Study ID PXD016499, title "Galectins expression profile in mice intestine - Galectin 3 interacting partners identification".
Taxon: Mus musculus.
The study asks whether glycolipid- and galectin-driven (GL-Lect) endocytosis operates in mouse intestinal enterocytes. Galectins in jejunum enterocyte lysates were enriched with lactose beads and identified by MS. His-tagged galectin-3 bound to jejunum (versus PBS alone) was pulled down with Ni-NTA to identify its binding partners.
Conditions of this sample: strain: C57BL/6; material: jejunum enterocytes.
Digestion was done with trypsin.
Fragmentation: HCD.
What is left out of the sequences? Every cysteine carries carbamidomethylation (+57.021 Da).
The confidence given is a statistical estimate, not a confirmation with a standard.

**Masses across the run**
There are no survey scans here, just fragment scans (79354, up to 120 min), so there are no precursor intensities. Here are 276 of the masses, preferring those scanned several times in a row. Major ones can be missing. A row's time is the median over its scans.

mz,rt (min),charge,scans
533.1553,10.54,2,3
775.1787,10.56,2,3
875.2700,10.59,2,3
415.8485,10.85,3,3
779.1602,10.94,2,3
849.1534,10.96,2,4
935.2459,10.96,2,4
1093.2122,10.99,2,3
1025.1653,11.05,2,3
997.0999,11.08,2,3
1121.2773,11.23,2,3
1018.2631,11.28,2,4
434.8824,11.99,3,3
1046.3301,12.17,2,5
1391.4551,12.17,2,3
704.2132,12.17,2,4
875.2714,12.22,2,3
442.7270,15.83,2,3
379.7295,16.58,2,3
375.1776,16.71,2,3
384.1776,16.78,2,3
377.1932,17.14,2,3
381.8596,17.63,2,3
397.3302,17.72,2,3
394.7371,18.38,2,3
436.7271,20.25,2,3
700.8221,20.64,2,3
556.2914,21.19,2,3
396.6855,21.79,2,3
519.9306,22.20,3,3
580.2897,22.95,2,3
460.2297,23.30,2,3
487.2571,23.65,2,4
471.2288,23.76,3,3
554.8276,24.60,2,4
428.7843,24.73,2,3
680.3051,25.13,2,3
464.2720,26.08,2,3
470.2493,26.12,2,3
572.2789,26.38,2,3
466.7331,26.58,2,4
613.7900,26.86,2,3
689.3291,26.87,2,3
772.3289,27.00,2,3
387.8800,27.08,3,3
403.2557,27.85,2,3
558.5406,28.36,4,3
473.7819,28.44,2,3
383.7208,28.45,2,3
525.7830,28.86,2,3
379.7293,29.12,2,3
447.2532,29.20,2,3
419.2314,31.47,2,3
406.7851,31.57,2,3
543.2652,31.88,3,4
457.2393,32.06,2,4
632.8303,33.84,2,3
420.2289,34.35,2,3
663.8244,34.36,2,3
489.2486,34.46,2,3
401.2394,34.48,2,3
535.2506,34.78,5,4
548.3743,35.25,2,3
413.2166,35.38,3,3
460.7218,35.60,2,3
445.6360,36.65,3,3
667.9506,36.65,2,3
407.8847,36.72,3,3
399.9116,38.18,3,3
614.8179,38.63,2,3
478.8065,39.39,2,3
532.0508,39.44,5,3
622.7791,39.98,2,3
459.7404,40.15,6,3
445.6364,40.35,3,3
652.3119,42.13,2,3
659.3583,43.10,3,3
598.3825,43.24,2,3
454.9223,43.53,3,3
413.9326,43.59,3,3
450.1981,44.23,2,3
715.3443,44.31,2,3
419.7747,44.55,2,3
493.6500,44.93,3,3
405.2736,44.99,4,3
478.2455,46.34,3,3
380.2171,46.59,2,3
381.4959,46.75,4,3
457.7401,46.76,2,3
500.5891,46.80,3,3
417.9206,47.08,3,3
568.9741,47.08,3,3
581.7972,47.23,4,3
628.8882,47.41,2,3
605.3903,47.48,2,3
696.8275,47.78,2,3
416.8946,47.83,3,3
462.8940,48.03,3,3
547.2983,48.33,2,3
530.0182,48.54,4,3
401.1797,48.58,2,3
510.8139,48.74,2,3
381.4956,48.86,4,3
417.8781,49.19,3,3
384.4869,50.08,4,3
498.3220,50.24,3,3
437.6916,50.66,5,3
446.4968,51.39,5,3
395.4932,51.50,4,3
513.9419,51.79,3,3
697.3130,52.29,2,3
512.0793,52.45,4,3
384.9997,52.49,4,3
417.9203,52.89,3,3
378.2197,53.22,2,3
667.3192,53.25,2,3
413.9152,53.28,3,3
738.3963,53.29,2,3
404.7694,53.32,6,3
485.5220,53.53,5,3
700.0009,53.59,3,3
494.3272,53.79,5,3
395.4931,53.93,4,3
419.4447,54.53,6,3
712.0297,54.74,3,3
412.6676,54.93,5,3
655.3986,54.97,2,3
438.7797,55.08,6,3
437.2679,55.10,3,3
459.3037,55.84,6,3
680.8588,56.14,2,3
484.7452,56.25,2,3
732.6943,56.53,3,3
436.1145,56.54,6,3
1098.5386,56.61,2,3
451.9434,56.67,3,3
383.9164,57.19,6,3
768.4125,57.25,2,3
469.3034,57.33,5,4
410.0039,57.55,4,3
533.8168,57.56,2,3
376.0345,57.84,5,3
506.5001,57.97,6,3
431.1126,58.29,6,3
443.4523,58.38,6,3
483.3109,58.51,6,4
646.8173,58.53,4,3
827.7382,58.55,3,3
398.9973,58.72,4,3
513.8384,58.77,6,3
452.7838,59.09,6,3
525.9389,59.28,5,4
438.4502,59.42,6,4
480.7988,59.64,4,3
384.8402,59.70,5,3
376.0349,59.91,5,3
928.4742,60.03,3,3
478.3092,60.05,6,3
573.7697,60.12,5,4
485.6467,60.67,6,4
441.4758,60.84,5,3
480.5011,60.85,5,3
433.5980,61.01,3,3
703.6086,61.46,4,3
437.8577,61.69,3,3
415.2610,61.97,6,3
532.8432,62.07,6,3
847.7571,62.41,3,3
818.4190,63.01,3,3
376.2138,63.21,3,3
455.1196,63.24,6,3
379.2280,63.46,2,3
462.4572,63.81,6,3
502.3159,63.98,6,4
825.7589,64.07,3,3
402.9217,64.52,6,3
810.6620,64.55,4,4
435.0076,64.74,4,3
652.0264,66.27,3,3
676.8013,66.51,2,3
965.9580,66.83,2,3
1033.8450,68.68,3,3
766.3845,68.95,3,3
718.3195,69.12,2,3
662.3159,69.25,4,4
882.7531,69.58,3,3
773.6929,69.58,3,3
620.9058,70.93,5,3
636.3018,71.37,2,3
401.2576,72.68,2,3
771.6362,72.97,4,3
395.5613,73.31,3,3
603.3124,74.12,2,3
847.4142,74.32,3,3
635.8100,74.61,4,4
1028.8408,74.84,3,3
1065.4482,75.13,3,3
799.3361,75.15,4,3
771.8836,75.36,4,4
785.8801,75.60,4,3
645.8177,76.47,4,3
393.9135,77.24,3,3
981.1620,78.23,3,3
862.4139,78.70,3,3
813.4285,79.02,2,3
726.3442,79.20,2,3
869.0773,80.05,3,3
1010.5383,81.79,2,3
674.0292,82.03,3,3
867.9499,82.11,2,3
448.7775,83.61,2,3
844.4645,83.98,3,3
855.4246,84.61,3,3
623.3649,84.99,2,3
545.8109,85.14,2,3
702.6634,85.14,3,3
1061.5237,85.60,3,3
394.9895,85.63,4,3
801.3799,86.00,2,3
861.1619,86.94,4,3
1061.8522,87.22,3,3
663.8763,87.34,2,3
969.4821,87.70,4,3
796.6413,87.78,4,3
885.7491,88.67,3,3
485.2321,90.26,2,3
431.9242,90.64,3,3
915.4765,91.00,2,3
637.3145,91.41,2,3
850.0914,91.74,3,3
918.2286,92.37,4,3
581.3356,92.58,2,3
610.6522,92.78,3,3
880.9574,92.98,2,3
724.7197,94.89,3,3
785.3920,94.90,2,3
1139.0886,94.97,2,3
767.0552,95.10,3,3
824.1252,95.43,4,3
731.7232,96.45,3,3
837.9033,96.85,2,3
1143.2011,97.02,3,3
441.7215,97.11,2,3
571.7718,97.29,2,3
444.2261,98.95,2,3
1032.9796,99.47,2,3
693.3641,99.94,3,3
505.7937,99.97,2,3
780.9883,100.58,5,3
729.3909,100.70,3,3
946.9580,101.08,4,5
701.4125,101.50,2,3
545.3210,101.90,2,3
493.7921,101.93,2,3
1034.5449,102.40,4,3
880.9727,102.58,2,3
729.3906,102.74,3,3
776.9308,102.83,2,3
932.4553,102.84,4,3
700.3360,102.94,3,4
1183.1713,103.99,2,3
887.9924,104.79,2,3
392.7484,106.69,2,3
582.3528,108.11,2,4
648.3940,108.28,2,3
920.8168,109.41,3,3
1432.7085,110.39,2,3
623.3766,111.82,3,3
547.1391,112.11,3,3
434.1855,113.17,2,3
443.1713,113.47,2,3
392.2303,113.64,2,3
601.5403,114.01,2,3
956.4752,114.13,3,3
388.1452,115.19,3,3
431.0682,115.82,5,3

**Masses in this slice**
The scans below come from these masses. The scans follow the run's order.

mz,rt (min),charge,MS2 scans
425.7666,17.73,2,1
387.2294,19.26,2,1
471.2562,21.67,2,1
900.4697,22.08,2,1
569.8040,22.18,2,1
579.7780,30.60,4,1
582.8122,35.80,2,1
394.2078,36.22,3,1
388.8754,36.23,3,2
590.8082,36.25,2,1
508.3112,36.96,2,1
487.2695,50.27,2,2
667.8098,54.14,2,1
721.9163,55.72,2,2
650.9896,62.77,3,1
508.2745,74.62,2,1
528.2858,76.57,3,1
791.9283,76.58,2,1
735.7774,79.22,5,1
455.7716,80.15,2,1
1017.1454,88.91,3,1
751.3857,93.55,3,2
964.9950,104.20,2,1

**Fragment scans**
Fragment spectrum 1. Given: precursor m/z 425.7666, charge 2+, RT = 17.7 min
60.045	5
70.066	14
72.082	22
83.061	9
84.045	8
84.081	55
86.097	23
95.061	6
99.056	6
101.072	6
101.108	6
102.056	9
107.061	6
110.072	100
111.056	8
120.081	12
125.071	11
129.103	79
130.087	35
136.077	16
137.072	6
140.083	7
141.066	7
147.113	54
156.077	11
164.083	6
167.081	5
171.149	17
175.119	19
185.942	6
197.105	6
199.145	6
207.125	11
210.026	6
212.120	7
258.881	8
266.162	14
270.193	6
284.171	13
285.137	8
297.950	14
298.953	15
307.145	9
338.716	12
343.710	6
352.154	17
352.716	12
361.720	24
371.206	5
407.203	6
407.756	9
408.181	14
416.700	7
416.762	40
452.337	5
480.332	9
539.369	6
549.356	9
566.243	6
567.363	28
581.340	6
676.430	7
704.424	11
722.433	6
Leading candidate: RIPLSHK
Confidence: 0.95
Peak annotations: y1 = 147.113, y2 = 284.171, y3 = 371.206, y5 = 581.340, b2 = 270.193, b4 = 480.332, b5 = 567.363, b6 = 704.424, b6(2+) = 352.716, y1-H2O = 129.103, y1-NH3 = 130.087, y2-H2O = 266.162, y6-H2O(2+) = 338.716, b5-H2O = 549.356, b6-H2O(2+) = 343.710, a4 = 452.337, a5 = 539.369, a6 = 676.430, precursor-H2O(2+) = 416.762, imm S = 60.045, imm P = 70.066, imm K-NH3 = 84.081, imm L/I = 86.097, imm K = 101.108, imm H = 110.072

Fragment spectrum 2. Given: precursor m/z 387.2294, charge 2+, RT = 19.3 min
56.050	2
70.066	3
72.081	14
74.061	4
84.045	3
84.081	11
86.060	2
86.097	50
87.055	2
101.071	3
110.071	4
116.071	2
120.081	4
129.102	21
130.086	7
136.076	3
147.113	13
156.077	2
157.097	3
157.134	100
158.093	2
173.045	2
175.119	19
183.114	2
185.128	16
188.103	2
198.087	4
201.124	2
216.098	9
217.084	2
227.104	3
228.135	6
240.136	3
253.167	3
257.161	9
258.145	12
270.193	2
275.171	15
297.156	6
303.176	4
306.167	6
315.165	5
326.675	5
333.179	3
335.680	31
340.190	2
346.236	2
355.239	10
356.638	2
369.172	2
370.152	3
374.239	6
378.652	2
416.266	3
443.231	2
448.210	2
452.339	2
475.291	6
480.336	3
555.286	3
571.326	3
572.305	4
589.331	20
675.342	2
Leading candidate: AINTVQK
Confidence: 0.90
Peak annotations: y1 = 147.113, y2 = 275.171, y3 = 374.239, y4 = 475.291, y5 = 589.331, b2 = 185.128, y1-H2O = 129.102, y1-NH3 = 130.086, y2-H2O = 257.161, y2-NH3 = 258.145, y5-NH3 = 572.305, a2 = 157.134, int. TV-H2O = 183.114, int. NT-CO = 188.103, int. NT-H2O = 198.087, int. TV = 201.124, int. NT = 216.098, int. IN = 228.135, int. NTV-H2O = 297.156, int. NTV = 315.165, imm V = 72.081, imm T = 74.061, imm Q-NH3 = 84.045, imm K-NH3 = 84.081, imm L/I = 86.097, imm N = 87.055, imm Q = 101.071

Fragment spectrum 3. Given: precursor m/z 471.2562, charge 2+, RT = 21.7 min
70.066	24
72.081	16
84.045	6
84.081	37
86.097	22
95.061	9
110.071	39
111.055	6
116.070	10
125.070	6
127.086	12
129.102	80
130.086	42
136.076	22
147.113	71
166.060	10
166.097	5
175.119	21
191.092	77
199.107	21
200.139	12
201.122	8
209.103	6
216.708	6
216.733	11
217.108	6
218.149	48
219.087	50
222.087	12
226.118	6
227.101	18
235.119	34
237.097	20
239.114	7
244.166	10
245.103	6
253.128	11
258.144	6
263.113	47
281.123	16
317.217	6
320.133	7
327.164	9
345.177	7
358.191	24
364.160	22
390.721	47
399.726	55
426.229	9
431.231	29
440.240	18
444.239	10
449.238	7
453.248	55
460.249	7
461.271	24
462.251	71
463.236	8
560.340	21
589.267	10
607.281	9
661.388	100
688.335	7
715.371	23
Leading candidate: (ac)-THTVGSVAK
Confidence: 0.90
Peak annotations: y1 = 147.113, y2 = 218.149, y3 = 317.217, y5 = 461.271, y6 = 560.340, y7 = 661.388, y8(2+) = 399.726, b2 = 281.123, y1-H2O = 129.102, y1-NH3 = 130.086, y2-H2O = 200.139, y2-NH3 = 201.122, y8-H2O(2+) = 390.721, b2-H2O = 263.113, b3-H2O = 364.160, b6-H2O = 607.281, a1 = 116.070, a2 = 253.128, precursor-H2O(2+) = 462.251, int. HT = 239.114, int. TVG = 258.144, int. TVGS = 345.177, imm V = 72.081, imm K-NH3 = 84.081, imm H = 110.071

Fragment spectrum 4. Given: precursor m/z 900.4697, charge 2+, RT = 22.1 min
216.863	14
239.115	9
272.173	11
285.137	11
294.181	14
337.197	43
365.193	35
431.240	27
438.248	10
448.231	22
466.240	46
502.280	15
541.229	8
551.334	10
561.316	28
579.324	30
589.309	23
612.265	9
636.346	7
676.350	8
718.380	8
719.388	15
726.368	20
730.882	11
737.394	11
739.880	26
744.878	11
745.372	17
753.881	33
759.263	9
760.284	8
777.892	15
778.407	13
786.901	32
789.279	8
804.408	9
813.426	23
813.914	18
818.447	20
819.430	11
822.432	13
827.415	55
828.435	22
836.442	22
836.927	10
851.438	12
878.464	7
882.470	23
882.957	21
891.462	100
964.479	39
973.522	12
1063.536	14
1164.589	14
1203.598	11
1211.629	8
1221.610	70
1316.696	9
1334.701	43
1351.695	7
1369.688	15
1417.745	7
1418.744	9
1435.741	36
Leading candidate: VGAHTLGTVHTHSAHFK
Confidence: 0.99
Peak annotations: y2 = 294.181, y3 = 431.240, y4 = 502.280, y5 = 589.309, y6 = 726.368, y7 = 827.415, y8 = 964.479, y9 = 1063.536, y10 = 1164.589, y11 = 1221.610, y12 = 1334.701, y13 = 1435.741, y13(2+) = 718.380, y14(2+) = 786.901, b4 = 365.193, b5 = 466.240, b6 = 579.324, b7 = 636.346, b8 = 737.394, b10 = 973.522, b12 = 1211.629, b14 = 1369.688, b15(2+) = 753.881, y11-H2O = 1203.598, y12-H2O = 1316.696, y13-H2O = 1417.745, y15-H2O(2+) = 813.426, y15-NH3(2+) = 813.914, b5-H2O = 448.231, b6-H2O = 561.316, b8-H2O = 719.388, b9-H2O = 818.447, b14-H2O = 1351.695, b14-H2O(2+) = 676.350, b15-H2O(2+) = 744.878, a4 = 337.197, a5 = 438.248, precursor-H2O(2+) = 891.462, int. HT = 239.115, int. HF = 285.137, y13-H2O M+1 = 1418.744

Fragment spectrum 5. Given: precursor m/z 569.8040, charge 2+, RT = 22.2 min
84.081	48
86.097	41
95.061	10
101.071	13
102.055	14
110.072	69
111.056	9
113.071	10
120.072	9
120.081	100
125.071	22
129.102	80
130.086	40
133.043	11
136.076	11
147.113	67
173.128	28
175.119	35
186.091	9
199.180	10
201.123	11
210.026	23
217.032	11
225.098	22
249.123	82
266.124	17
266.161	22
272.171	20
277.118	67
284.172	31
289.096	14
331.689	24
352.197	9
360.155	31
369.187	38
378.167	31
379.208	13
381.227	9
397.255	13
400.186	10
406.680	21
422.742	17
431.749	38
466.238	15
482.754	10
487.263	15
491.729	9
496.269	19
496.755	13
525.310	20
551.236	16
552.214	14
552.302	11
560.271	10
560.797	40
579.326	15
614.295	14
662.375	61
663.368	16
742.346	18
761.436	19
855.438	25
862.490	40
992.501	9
Leading candidate: FETVHQIHK
Confidence: 0.99
Peak annotations: y1 = 147.113, y2 = 284.172, y3 = 397.255, y4 = 525.310, y5 = 662.375, y5(2+) = 331.689, y6 = 761.436, y6(2+) = 381.227, y7 = 862.490, y7(2+) = 431.749, y8(2+) = 496.269, b2 = 277.118, b3 = 378.167, b5 = 614.295, b6 = 742.346, b7 = 855.438, b8 = 992.501, b8(2+) = 496.755, y1-H2O = 129.102, y1-NH3 = 130.086, y2-H2O = 266.161, y7-H2O(2+) = 422.742, y8-H2O(2+) = 487.263, b3-H2O = 360.155, a2 = 249.123, precursor-H2O(2+) = 560.797, int. TV-CO = 173.128, int. TV = 201.123, int. HQ = 266.124, int. HQI = 379.208, int. TVHQ = 466.238, imm K-NH3 = 84.081, imm L/I = 86.097, imm Q = 101.071, imm E = 102.055, imm H = 110.072, imm F = 120.081

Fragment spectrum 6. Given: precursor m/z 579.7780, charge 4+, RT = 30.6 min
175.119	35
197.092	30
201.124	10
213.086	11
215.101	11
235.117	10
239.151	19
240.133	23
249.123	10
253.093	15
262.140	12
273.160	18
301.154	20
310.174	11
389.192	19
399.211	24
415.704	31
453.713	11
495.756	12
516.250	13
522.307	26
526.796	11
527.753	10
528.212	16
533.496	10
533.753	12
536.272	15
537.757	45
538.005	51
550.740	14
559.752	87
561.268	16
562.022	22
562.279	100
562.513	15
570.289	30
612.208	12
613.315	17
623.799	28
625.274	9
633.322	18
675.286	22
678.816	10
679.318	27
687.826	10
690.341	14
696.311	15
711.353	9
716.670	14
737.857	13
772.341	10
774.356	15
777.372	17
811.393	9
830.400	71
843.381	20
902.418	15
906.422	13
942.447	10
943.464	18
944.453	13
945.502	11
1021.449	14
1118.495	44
Leading candidate: APHDFQFVQKPDESGPHSHR
Confidence: 0.99
Peak annotations: y1 = 175.119, y3 = 399.211, y4 = 536.272, y5 = 633.322, y6 = 690.341, y7 = 777.372, y7(2+) = 389.192, y8 = 906.422, y8(2+) = 453.713, y9 = 1021.449, y10 = 1118.495, y10(2+) = 559.752, y11(2+) = 623.799, y12(2+) = 687.826, y18(3+) = 716.670, y18(4+) = 537.757, y19(4+) = 562.022, b6 = 696.311, b7 = 843.381, b8 = 942.447, y10-H2O(2+) = 550.740, y12-H2O(2+) = 678.816, y12-NH3(2+) = 679.318, int. PHDFQ = 625.274, int. PHDFQF = 772.341, y18(4+) M+1 = 538.005

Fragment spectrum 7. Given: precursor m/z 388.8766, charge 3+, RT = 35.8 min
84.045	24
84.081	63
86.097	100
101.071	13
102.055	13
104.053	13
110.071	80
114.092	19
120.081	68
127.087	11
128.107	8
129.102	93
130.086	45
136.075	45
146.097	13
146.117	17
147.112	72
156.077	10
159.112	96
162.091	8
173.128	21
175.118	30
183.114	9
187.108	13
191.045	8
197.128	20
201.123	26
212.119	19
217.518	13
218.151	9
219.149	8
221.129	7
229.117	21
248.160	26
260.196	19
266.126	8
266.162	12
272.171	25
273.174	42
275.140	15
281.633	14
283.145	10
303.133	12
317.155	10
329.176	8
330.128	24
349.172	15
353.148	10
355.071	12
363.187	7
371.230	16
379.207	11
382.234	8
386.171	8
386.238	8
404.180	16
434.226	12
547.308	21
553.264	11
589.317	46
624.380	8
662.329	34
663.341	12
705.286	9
Leading candidate: none found

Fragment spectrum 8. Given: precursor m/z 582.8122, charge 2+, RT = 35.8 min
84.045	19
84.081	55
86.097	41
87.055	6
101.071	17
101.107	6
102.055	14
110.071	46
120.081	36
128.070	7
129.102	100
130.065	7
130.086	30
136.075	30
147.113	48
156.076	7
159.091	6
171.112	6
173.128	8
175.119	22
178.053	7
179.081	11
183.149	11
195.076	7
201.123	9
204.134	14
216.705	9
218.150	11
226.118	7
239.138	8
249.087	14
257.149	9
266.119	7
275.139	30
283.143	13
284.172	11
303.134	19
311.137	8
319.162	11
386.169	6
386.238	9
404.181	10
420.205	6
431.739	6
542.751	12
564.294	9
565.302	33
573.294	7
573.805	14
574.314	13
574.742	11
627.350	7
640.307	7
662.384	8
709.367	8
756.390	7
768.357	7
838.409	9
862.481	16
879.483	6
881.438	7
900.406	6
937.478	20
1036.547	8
Against scan 5, the neutral mass is about 26.02 Da heavier. Shared peaks include that scan's y1, y2, y5 and y7. Moved by the same mass: that scan's b2 to 303.134, b3 to 404.181, b5 to 640.307, b6 to 768.357, b7 to 881.438.
Leading candidate: (+26)-FETVHQIHK
Confidence: 0.80
Peak annotations: y1 = 147.113, y2 = 284.172, y5 = 662.384, y7 = 862.481, b2 = 303.134, b3 = 404.181, b5 = 640.307, b6 = 768.357, b7 = 881.438, y1-H2O = 129.102, y1-NH3 = 130.086, b3-H2O = 386.169, a2 = 275.139, precursor-H2O(2+) = 573.805, imm E-H2O = 84.045, imm K-NH3 = 84.081, imm L/I = 86.097, imm Q = 101.071, imm K = 101.107, imm E = 102.055, imm H = 110.071, imm F = 120.081

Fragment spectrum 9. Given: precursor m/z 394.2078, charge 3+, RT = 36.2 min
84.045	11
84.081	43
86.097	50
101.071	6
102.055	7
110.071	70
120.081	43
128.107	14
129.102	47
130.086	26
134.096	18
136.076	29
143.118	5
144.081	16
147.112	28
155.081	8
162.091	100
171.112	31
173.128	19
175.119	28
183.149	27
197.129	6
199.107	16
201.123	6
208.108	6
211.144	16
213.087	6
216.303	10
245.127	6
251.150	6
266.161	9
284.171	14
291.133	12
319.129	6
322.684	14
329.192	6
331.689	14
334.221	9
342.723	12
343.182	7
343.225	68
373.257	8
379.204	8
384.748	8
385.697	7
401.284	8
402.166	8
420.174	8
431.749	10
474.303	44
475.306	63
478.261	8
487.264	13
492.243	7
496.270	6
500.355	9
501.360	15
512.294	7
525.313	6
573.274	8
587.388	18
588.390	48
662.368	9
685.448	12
Relative to scan 5, the neutral mass is about 42.01 Da heavier. The peaks in common include scan 5's y1, y2, y4, y5, y5(2+), y7(2+) and y8(2+). Moved by the same mass: scan 5's b2 to 319.129, b3 to 420.174.
Leading candidate: (ac)-FETVHQIHK
Confidence: 0.85
Peak annotations: y1 = 147.112, y2 = 284.171, y4 = 525.313, y5 = 662.368, y5(2+) = 331.689, y7(2+) = 431.749, y8(2+) = 496.270, b2 = 319.129, b3 = 420.174, y1-H2O = 129.102, y1-NH3 = 130.086, y2-H2O = 266.161, y8-H2O(2+) = 487.264, b3-H2O = 402.166, a1 = 162.091, a2 = 291.133, imm E-H2O = 84.045, imm K-NH3 = 84.081, imm L/I = 86.097, imm Q = 101.071, imm E = 102.055, imm H = 110.071, imm F = 120.081

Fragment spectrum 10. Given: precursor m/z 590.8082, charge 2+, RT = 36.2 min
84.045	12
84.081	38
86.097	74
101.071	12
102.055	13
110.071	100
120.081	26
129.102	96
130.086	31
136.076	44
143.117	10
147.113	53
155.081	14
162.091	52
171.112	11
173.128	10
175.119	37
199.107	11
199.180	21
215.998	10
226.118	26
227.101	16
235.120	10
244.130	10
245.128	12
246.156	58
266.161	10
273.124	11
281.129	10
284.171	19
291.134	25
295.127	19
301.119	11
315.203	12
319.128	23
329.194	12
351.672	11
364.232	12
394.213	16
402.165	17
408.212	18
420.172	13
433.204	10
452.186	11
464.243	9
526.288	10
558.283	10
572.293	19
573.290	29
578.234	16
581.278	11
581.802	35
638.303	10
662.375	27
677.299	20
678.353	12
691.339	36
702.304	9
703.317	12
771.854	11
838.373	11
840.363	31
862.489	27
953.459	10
Same neutral mass as scan 9, in a different charge state and at about the same time. Shared peaks include that scan's b2, b3, y1, y2 and y5.
Leading candidate: (ac)-FETVHQIHK
Confidence: 0.80
Peak annotations: y1 = 147.113, y2 = 284.171, y5 = 662.375, y7 = 862.489, b2 = 319.128, b3 = 420.172, y1-H2O = 129.102, y1-NH3 = 130.086, y2-H2O = 266.161, b2-H2O = 301.119, b3-H2O = 402.165, a1 = 162.091, a2 = 291.134, precursor-H2O(2+) = 581.802, imm E-H2O = 84.045, imm K-NH3 = 84.081, imm L/I = 86.097, imm Q = 101.071, imm E = 102.055, imm H = 110.071, imm F = 120.081

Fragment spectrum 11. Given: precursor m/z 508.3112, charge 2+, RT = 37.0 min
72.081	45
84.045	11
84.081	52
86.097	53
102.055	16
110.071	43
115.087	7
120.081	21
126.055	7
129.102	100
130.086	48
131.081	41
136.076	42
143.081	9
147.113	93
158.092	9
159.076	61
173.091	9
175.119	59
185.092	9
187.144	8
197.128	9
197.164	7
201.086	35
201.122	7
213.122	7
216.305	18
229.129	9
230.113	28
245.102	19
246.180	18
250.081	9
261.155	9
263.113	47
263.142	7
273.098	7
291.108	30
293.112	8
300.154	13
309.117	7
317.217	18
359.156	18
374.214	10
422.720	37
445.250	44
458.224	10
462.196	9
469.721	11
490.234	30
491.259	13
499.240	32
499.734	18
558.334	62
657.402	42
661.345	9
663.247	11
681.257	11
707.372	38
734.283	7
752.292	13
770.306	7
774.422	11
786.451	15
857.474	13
Leading candidate: unidentified

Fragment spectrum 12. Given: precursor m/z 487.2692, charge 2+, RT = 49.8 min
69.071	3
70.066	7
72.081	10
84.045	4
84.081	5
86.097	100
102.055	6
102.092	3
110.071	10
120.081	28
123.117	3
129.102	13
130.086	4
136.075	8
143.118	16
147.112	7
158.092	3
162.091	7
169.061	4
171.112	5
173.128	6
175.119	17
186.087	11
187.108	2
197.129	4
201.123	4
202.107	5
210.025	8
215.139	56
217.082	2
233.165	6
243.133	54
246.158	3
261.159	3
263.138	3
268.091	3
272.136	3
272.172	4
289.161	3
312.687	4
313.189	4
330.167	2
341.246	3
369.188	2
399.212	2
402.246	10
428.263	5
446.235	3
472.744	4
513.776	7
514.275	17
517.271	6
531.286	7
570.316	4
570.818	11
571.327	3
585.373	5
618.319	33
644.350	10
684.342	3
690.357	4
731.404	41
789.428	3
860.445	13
Leading candidate: IEISELNR
Confidence: 0.99
Peak annotations: y1 = 175.119, y2 = 289.161, y3 = 402.246, y4 = 531.286, y5 = 618.319, y6 = 731.404, y7 = 860.445, b2 = 243.133, y1-NH3 = 158.092, y2-NH3 = 272.136, a2 = 215.139, int. IS-CO = 173.128, int. IS = 201.123, int. SE = 217.082, int. EIS = 330.167, imm E-H2O = 84.045, imm L/I = 86.097, imm E = 102.055

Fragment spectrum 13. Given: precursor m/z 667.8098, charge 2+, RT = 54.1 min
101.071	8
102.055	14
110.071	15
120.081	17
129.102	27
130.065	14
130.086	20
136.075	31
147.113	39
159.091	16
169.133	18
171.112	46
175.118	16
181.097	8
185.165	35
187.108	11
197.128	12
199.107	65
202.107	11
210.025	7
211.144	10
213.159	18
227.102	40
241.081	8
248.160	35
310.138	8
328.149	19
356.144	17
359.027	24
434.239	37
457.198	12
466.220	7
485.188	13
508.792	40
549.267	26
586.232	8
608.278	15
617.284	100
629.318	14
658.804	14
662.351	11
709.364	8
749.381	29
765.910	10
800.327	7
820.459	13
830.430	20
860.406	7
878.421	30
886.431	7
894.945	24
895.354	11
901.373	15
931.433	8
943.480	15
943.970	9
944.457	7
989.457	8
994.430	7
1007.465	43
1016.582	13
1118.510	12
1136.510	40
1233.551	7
Leading candidate: TPEEESIDWTK
Confidence: 0.99
Peak annotations: y1 = 147.113, y2 = 248.160, y3 = 434.239, y4 = 549.267, y5 = 662.351, y6 = 749.381, y7 = 878.421, y8 = 1007.465, y9 = 1136.510, y10 = 1233.551, y10(2+) = 617.284, b2 = 199.107, b3 = 328.149, b5 = 586.232, b8 = 901.373, y1-H2O = 129.102, y1-NH3 = 130.086, y7-H2O = 860.406, y8-H2O = 989.457, y10-H2O(2+) = 608.278, b2-H2O = 181.097, b3-H2O = 310.138, a2 = 171.112, precursor-H2O(2+) = 658.804, int. PE = 227.102, int. PEE = 356.144, int. PEEE = 485.188, imm E = 102.055, imm W = 159.091

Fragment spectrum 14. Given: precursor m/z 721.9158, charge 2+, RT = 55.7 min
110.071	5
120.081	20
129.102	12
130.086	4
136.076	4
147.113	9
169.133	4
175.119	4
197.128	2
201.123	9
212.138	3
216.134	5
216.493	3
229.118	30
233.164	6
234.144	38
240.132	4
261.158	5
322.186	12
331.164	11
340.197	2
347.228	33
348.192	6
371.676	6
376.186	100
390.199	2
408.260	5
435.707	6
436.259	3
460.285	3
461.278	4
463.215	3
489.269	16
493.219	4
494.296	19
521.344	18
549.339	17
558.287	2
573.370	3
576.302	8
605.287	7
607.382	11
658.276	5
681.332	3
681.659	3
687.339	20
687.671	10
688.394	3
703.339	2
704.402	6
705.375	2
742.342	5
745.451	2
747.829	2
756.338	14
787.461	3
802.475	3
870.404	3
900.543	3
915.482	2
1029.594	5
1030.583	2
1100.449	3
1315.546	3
Leading candidate: LGGSVELVDIGKQK
Confidence: 0.90
Peak annotations: y1 = 147.113, y4 = 460.285, y5 = 573.370, y6 = 688.394, y7 = 787.461, y8 = 900.543, y9 = 1029.594, y1-H2O = 129.102, y1-NH3 = 130.086

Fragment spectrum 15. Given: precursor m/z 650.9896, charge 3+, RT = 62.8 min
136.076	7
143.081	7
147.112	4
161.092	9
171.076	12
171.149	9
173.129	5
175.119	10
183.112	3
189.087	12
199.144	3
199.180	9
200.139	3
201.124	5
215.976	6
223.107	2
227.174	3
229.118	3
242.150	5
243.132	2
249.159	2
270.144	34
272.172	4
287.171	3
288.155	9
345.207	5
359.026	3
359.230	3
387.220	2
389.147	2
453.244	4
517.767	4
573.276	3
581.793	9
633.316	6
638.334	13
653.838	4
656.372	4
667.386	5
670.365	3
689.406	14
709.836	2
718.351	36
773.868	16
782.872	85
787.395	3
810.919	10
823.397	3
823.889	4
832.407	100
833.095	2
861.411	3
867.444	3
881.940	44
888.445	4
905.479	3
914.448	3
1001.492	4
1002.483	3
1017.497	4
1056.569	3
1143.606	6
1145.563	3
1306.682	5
Leading candidate: STVVECLQETDASLSRR
Confidence: 0.99
Peak annotations: y1 = 175.119, y6 = 689.406, y6(2+) = 345.207, y8 = 905.479, y8(2+) = 453.244, y9(2+) = 517.767, y10(2+) = 581.793, y11(2+) = 638.334, y12(2+) = 718.351, y13(2+) = 782.872, y14(2+) = 832.407, y15(2+) = 881.940, b2 = 189.087, b3 = 288.155, b4 = 387.220, y8-NH3 = 888.445, y9-NH3 = 1017.497, y10-NH3 = 1145.563, y10-NH3(2+) = 573.276, y12-NH3(2+) = 709.836, y13-H2O(2+) = 773.868, y14-H2O(2+) = 823.397, y14-NH3(2+) = 823.889, b2-H2O = 171.076, b3-H2O = 270.144, a2 = 161.092, a4 = 359.230, int. VV-CO = 171.149, int. TV-CO = 173.129, int. TV-H2O = 183.112, int. VV = 199.144, int. TV = 201.124, int. VE = 229.118, int. LQ = 242.150, int. VEC = 389.147

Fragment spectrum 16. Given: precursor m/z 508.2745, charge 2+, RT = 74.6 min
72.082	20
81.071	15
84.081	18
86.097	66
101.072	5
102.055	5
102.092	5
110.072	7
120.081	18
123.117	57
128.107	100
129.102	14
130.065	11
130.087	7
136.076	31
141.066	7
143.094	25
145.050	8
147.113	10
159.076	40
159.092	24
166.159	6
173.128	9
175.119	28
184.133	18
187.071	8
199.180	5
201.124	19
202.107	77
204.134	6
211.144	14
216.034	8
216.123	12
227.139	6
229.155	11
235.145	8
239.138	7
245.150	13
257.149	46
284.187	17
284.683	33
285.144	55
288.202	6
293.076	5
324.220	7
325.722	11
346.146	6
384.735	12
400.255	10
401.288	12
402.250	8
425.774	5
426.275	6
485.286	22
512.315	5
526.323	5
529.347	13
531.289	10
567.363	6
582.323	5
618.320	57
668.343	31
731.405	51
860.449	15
Relative to scan 12, this peptide measures about 42.01 Da heavier. Recurring here: that scan's y1, y3, y4, y5, y6 and y7. Shifted by that mass: that scan's b2 to 285.144.
Leading candidate: (ac)-IEISELNR
Confidence: 0.80
Peak annotations: y1 = 175.119, y3 = 402.250, y4 = 531.289, y5 = 618.320, y6 = 731.405, y7 = 860.449, b2 = 285.144, a1 = 128.107, a2 = 257.149, imm L/I = 86.097, imm E = 102.055

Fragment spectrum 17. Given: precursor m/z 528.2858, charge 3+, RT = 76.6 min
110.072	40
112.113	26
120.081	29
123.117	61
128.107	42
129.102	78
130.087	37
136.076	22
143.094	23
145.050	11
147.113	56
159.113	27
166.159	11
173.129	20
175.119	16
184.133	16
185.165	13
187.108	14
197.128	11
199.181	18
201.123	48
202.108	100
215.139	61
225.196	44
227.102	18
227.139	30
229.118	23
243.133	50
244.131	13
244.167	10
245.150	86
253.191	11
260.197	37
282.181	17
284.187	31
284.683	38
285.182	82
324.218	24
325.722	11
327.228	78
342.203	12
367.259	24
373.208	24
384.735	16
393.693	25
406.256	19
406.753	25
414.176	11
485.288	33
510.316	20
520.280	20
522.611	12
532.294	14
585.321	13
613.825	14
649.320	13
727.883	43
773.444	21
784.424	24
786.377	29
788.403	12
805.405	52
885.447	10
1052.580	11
Leading candidate: KDILDLVHEFPEK
Confidence: 0.99
Peak annotations: y1 = 147.113, y3 = 373.208, y3(2+) = 187.108, y4 = 520.280, y5 = 649.320, y6 = 786.377, y6(2+) = 393.693, y7 = 885.447, y10(2+) = 613.825, y12(2+) = 727.883, b2 = 244.131, b5 = 585.321, b9(2+) = 532.294, y1-H2O = 129.102, y1-NH3 = 130.087, b2-NH3 = 227.102, b4-NH3(2+) = 227.139, precursor-NH3(3+) = 522.611, int. DIL = 342.203, int. HEF = 414.176, imm H = 110.072, imm F = 120.081

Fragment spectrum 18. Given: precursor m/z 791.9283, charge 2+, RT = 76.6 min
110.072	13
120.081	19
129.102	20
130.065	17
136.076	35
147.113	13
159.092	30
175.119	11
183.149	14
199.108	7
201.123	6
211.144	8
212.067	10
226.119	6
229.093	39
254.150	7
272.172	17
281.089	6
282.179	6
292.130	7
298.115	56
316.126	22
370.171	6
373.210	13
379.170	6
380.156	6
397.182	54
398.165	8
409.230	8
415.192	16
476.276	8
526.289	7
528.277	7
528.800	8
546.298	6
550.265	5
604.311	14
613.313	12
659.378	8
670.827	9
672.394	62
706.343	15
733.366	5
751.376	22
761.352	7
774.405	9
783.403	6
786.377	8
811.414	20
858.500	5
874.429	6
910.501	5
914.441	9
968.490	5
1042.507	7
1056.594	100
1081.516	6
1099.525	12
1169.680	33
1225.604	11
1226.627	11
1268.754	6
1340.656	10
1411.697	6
Same neutral mass as scan 17, at another charge and at about the same time. Recurring here: scan 17's y1, y3 and y6.
Leading candidate: KDILDLVHEFPEK
Confidence: 0.90
Peak annotations: y1 = 147.113, y3 = 373.210, y6 = 786.377, y10 = 1226.627, y1-H2O = 129.102, b2-H2O = 226.119, precursor-NH3(2+) = 783.403, imm H = 110.072, imm F = 120.081

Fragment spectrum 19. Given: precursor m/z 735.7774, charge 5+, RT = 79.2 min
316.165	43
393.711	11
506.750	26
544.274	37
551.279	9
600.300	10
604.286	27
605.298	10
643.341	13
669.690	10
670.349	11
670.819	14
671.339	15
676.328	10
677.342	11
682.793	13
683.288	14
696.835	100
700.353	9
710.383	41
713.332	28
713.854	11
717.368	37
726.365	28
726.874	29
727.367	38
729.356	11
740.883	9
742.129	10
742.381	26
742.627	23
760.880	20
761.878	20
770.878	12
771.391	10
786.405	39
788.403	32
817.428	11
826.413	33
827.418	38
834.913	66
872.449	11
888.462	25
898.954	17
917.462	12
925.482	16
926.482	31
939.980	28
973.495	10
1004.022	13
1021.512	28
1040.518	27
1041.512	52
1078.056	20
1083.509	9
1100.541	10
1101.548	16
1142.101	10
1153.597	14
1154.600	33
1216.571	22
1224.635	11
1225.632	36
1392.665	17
Leading candidate: RLPDLDTREEDLSQPLYIKPPADSHALGEWGR
Confidence: 0.90
Peak annotations: y5 = 604.286, y6 = 717.368, y7 = 788.403, y9(2+) = 506.750, y13 = 1392.665, y13(2+) = 696.835, y14(2+) = 760.880, y15(2+) = 817.428, y16(2+) = 898.954, y18(2+) = 1004.022, y18(3+) = 669.690, b6 = 710.383, b11(2+) = 670.819, b12(2+) = 727.367, b13(2+) = 770.878, b14(2+) = 834.913, b16(2+) = 939.980, b17(2+) = 1021.512, b18(2+) = 1078.056, b19(2+) = 1142.101, b23(3+) = 888.462, b24(3+) = 917.462, b13-H2O(2+) = 761.878

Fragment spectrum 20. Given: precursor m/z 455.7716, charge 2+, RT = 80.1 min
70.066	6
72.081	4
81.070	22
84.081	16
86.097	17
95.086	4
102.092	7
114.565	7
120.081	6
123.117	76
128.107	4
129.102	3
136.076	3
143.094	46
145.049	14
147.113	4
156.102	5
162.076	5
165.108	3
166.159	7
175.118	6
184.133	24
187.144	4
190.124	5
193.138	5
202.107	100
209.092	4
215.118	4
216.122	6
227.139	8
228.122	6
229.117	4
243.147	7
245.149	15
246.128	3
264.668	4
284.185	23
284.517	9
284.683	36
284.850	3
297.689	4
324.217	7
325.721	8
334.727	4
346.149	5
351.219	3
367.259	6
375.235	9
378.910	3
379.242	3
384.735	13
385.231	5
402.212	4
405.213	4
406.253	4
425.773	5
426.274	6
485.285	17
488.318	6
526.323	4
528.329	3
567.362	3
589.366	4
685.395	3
Leading candidate: (pyro)-QPLTITVR
Confidence: 0.90
Peak annotations: y1 = 175.118, y3 = 375.235, y4 = 488.318, y5 = 589.366, b2 = 209.092, b4-H2O = 405.213, imm P = 70.066, imm V = 72.081, imm L/I = 86.097

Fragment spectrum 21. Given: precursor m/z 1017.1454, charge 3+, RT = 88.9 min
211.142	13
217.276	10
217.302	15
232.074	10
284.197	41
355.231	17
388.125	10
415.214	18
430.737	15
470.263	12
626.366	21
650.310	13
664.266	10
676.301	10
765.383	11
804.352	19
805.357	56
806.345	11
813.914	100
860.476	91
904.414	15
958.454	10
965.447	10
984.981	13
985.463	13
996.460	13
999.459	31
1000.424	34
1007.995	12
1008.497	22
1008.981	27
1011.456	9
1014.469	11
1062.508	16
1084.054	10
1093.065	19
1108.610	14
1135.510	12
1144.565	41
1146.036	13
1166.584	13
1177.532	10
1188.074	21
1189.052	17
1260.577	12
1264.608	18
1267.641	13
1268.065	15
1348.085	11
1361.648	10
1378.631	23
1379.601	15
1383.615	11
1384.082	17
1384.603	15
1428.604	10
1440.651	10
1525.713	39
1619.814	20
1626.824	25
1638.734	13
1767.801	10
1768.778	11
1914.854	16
Leading candidate: AVLACCSPYLFEIFNSDSDPHGVSHVK
Confidence: 0.99
Peak annotations: y4 = 470.263, y6 = 626.366, y8 = 860.476, y8(2+) = 430.737, y12 = 1264.608, y13 = 1378.631, y14 = 1525.713, y16 = 1767.801, y20(2+) = 1144.565, y21(2+) = 1188.074, y22(2+) = 1268.065, y23(2+) = 1348.085, y24(2+) = 1383.615, b3 = 284.197, b4 = 355.231, b10 = 1135.510, b15-NH3 = 1768.778, precursor-NH3(3+) = 1011.456

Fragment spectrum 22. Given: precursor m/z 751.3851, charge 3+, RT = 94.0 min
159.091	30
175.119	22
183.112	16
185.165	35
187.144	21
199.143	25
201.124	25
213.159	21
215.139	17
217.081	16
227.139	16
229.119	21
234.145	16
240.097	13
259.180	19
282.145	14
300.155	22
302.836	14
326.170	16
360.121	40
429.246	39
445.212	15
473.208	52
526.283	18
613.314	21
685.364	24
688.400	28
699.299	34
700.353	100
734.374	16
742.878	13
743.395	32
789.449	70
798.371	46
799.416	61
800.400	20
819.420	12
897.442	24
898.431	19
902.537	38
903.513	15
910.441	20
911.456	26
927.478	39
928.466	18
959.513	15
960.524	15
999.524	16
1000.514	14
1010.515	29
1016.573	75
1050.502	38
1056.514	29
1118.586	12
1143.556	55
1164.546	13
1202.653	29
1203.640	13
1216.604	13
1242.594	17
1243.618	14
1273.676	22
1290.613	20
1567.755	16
Leading candidate: not identified
Part of the spectrum fits: EVAWNLTSVDLVR, 2+, precursor 751.40. Ions: y1 = 175.119, b2 = 229.119, b3 = 300.155, y6 = 688.400, y7 = 789.449, b9 = 1000.514, y9 = 1016.573, y10 = 1202.653

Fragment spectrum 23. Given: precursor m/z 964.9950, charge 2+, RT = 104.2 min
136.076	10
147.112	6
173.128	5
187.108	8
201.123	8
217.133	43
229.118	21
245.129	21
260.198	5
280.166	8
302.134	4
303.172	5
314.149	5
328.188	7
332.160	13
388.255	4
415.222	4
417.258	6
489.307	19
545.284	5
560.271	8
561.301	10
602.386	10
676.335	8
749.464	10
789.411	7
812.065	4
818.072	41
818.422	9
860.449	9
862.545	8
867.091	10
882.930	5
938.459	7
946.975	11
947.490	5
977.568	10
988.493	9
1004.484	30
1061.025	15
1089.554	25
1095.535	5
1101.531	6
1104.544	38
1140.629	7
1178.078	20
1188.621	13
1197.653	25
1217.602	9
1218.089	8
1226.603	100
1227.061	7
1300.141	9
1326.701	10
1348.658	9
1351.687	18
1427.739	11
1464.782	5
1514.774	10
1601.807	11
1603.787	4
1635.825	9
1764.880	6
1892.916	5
Leading candidate: IDVSSTEGYDLFITQLK
Confidence: 0.99
Peak annotations: y1 = 147.112, y2 = 260.198, y3 = 388.255, y4 = 489.307, y5 = 602.386, y6 = 749.464, y7 = 862.545, y8 = 977.568, y9 = 1140.629, y10 = 1197.653, y11 = 1326.701, y12 = 1427.739, y13 = 1514.774, y14 = 1601.807, b2 = 229.118, b3 = 328.188, b4 = 415.222, b16-H2O = 1764.880, a2 = 201.123, int. DVS = 302.134, imm Y = 136.076

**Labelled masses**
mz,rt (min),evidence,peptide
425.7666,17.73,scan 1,RIPLSHK
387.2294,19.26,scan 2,AINTVQK
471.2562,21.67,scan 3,(ac)-THTVGSVAK
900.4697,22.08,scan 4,VGAHTLGTVHTHSAHFK
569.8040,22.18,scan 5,FETVHQIHK
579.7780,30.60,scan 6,APHDFQFVQKPDESGPHSHR
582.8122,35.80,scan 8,(+26)-FETVHQIHK (uncertain)
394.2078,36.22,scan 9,(ac)-FETVHQIHK
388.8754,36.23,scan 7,unknown
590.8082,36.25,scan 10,(ac)-FETVHQIHK (uncertain)
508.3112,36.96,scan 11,unknown
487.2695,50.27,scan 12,IEISELNR
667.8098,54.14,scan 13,TPEEESIDWTK
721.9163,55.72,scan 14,LGGSVELVDIGKQK
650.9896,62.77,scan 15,STVVECLQETDASLSRR
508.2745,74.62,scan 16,(ac)-IEISELNR (uncertain)
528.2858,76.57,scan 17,KDILDLVHEFPEK
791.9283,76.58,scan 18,KDILDLVHEFPEK
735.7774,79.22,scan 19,RLPDLDTREEDLSQPLYIKPPADSHALGEWGR
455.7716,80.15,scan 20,(pyro)-QPLTITVR
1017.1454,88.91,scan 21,AVLACCSPYLFEIFNSDSDPHGVSHVK
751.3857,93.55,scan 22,unknown
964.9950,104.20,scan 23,IDVSSTEGYDLFITQLK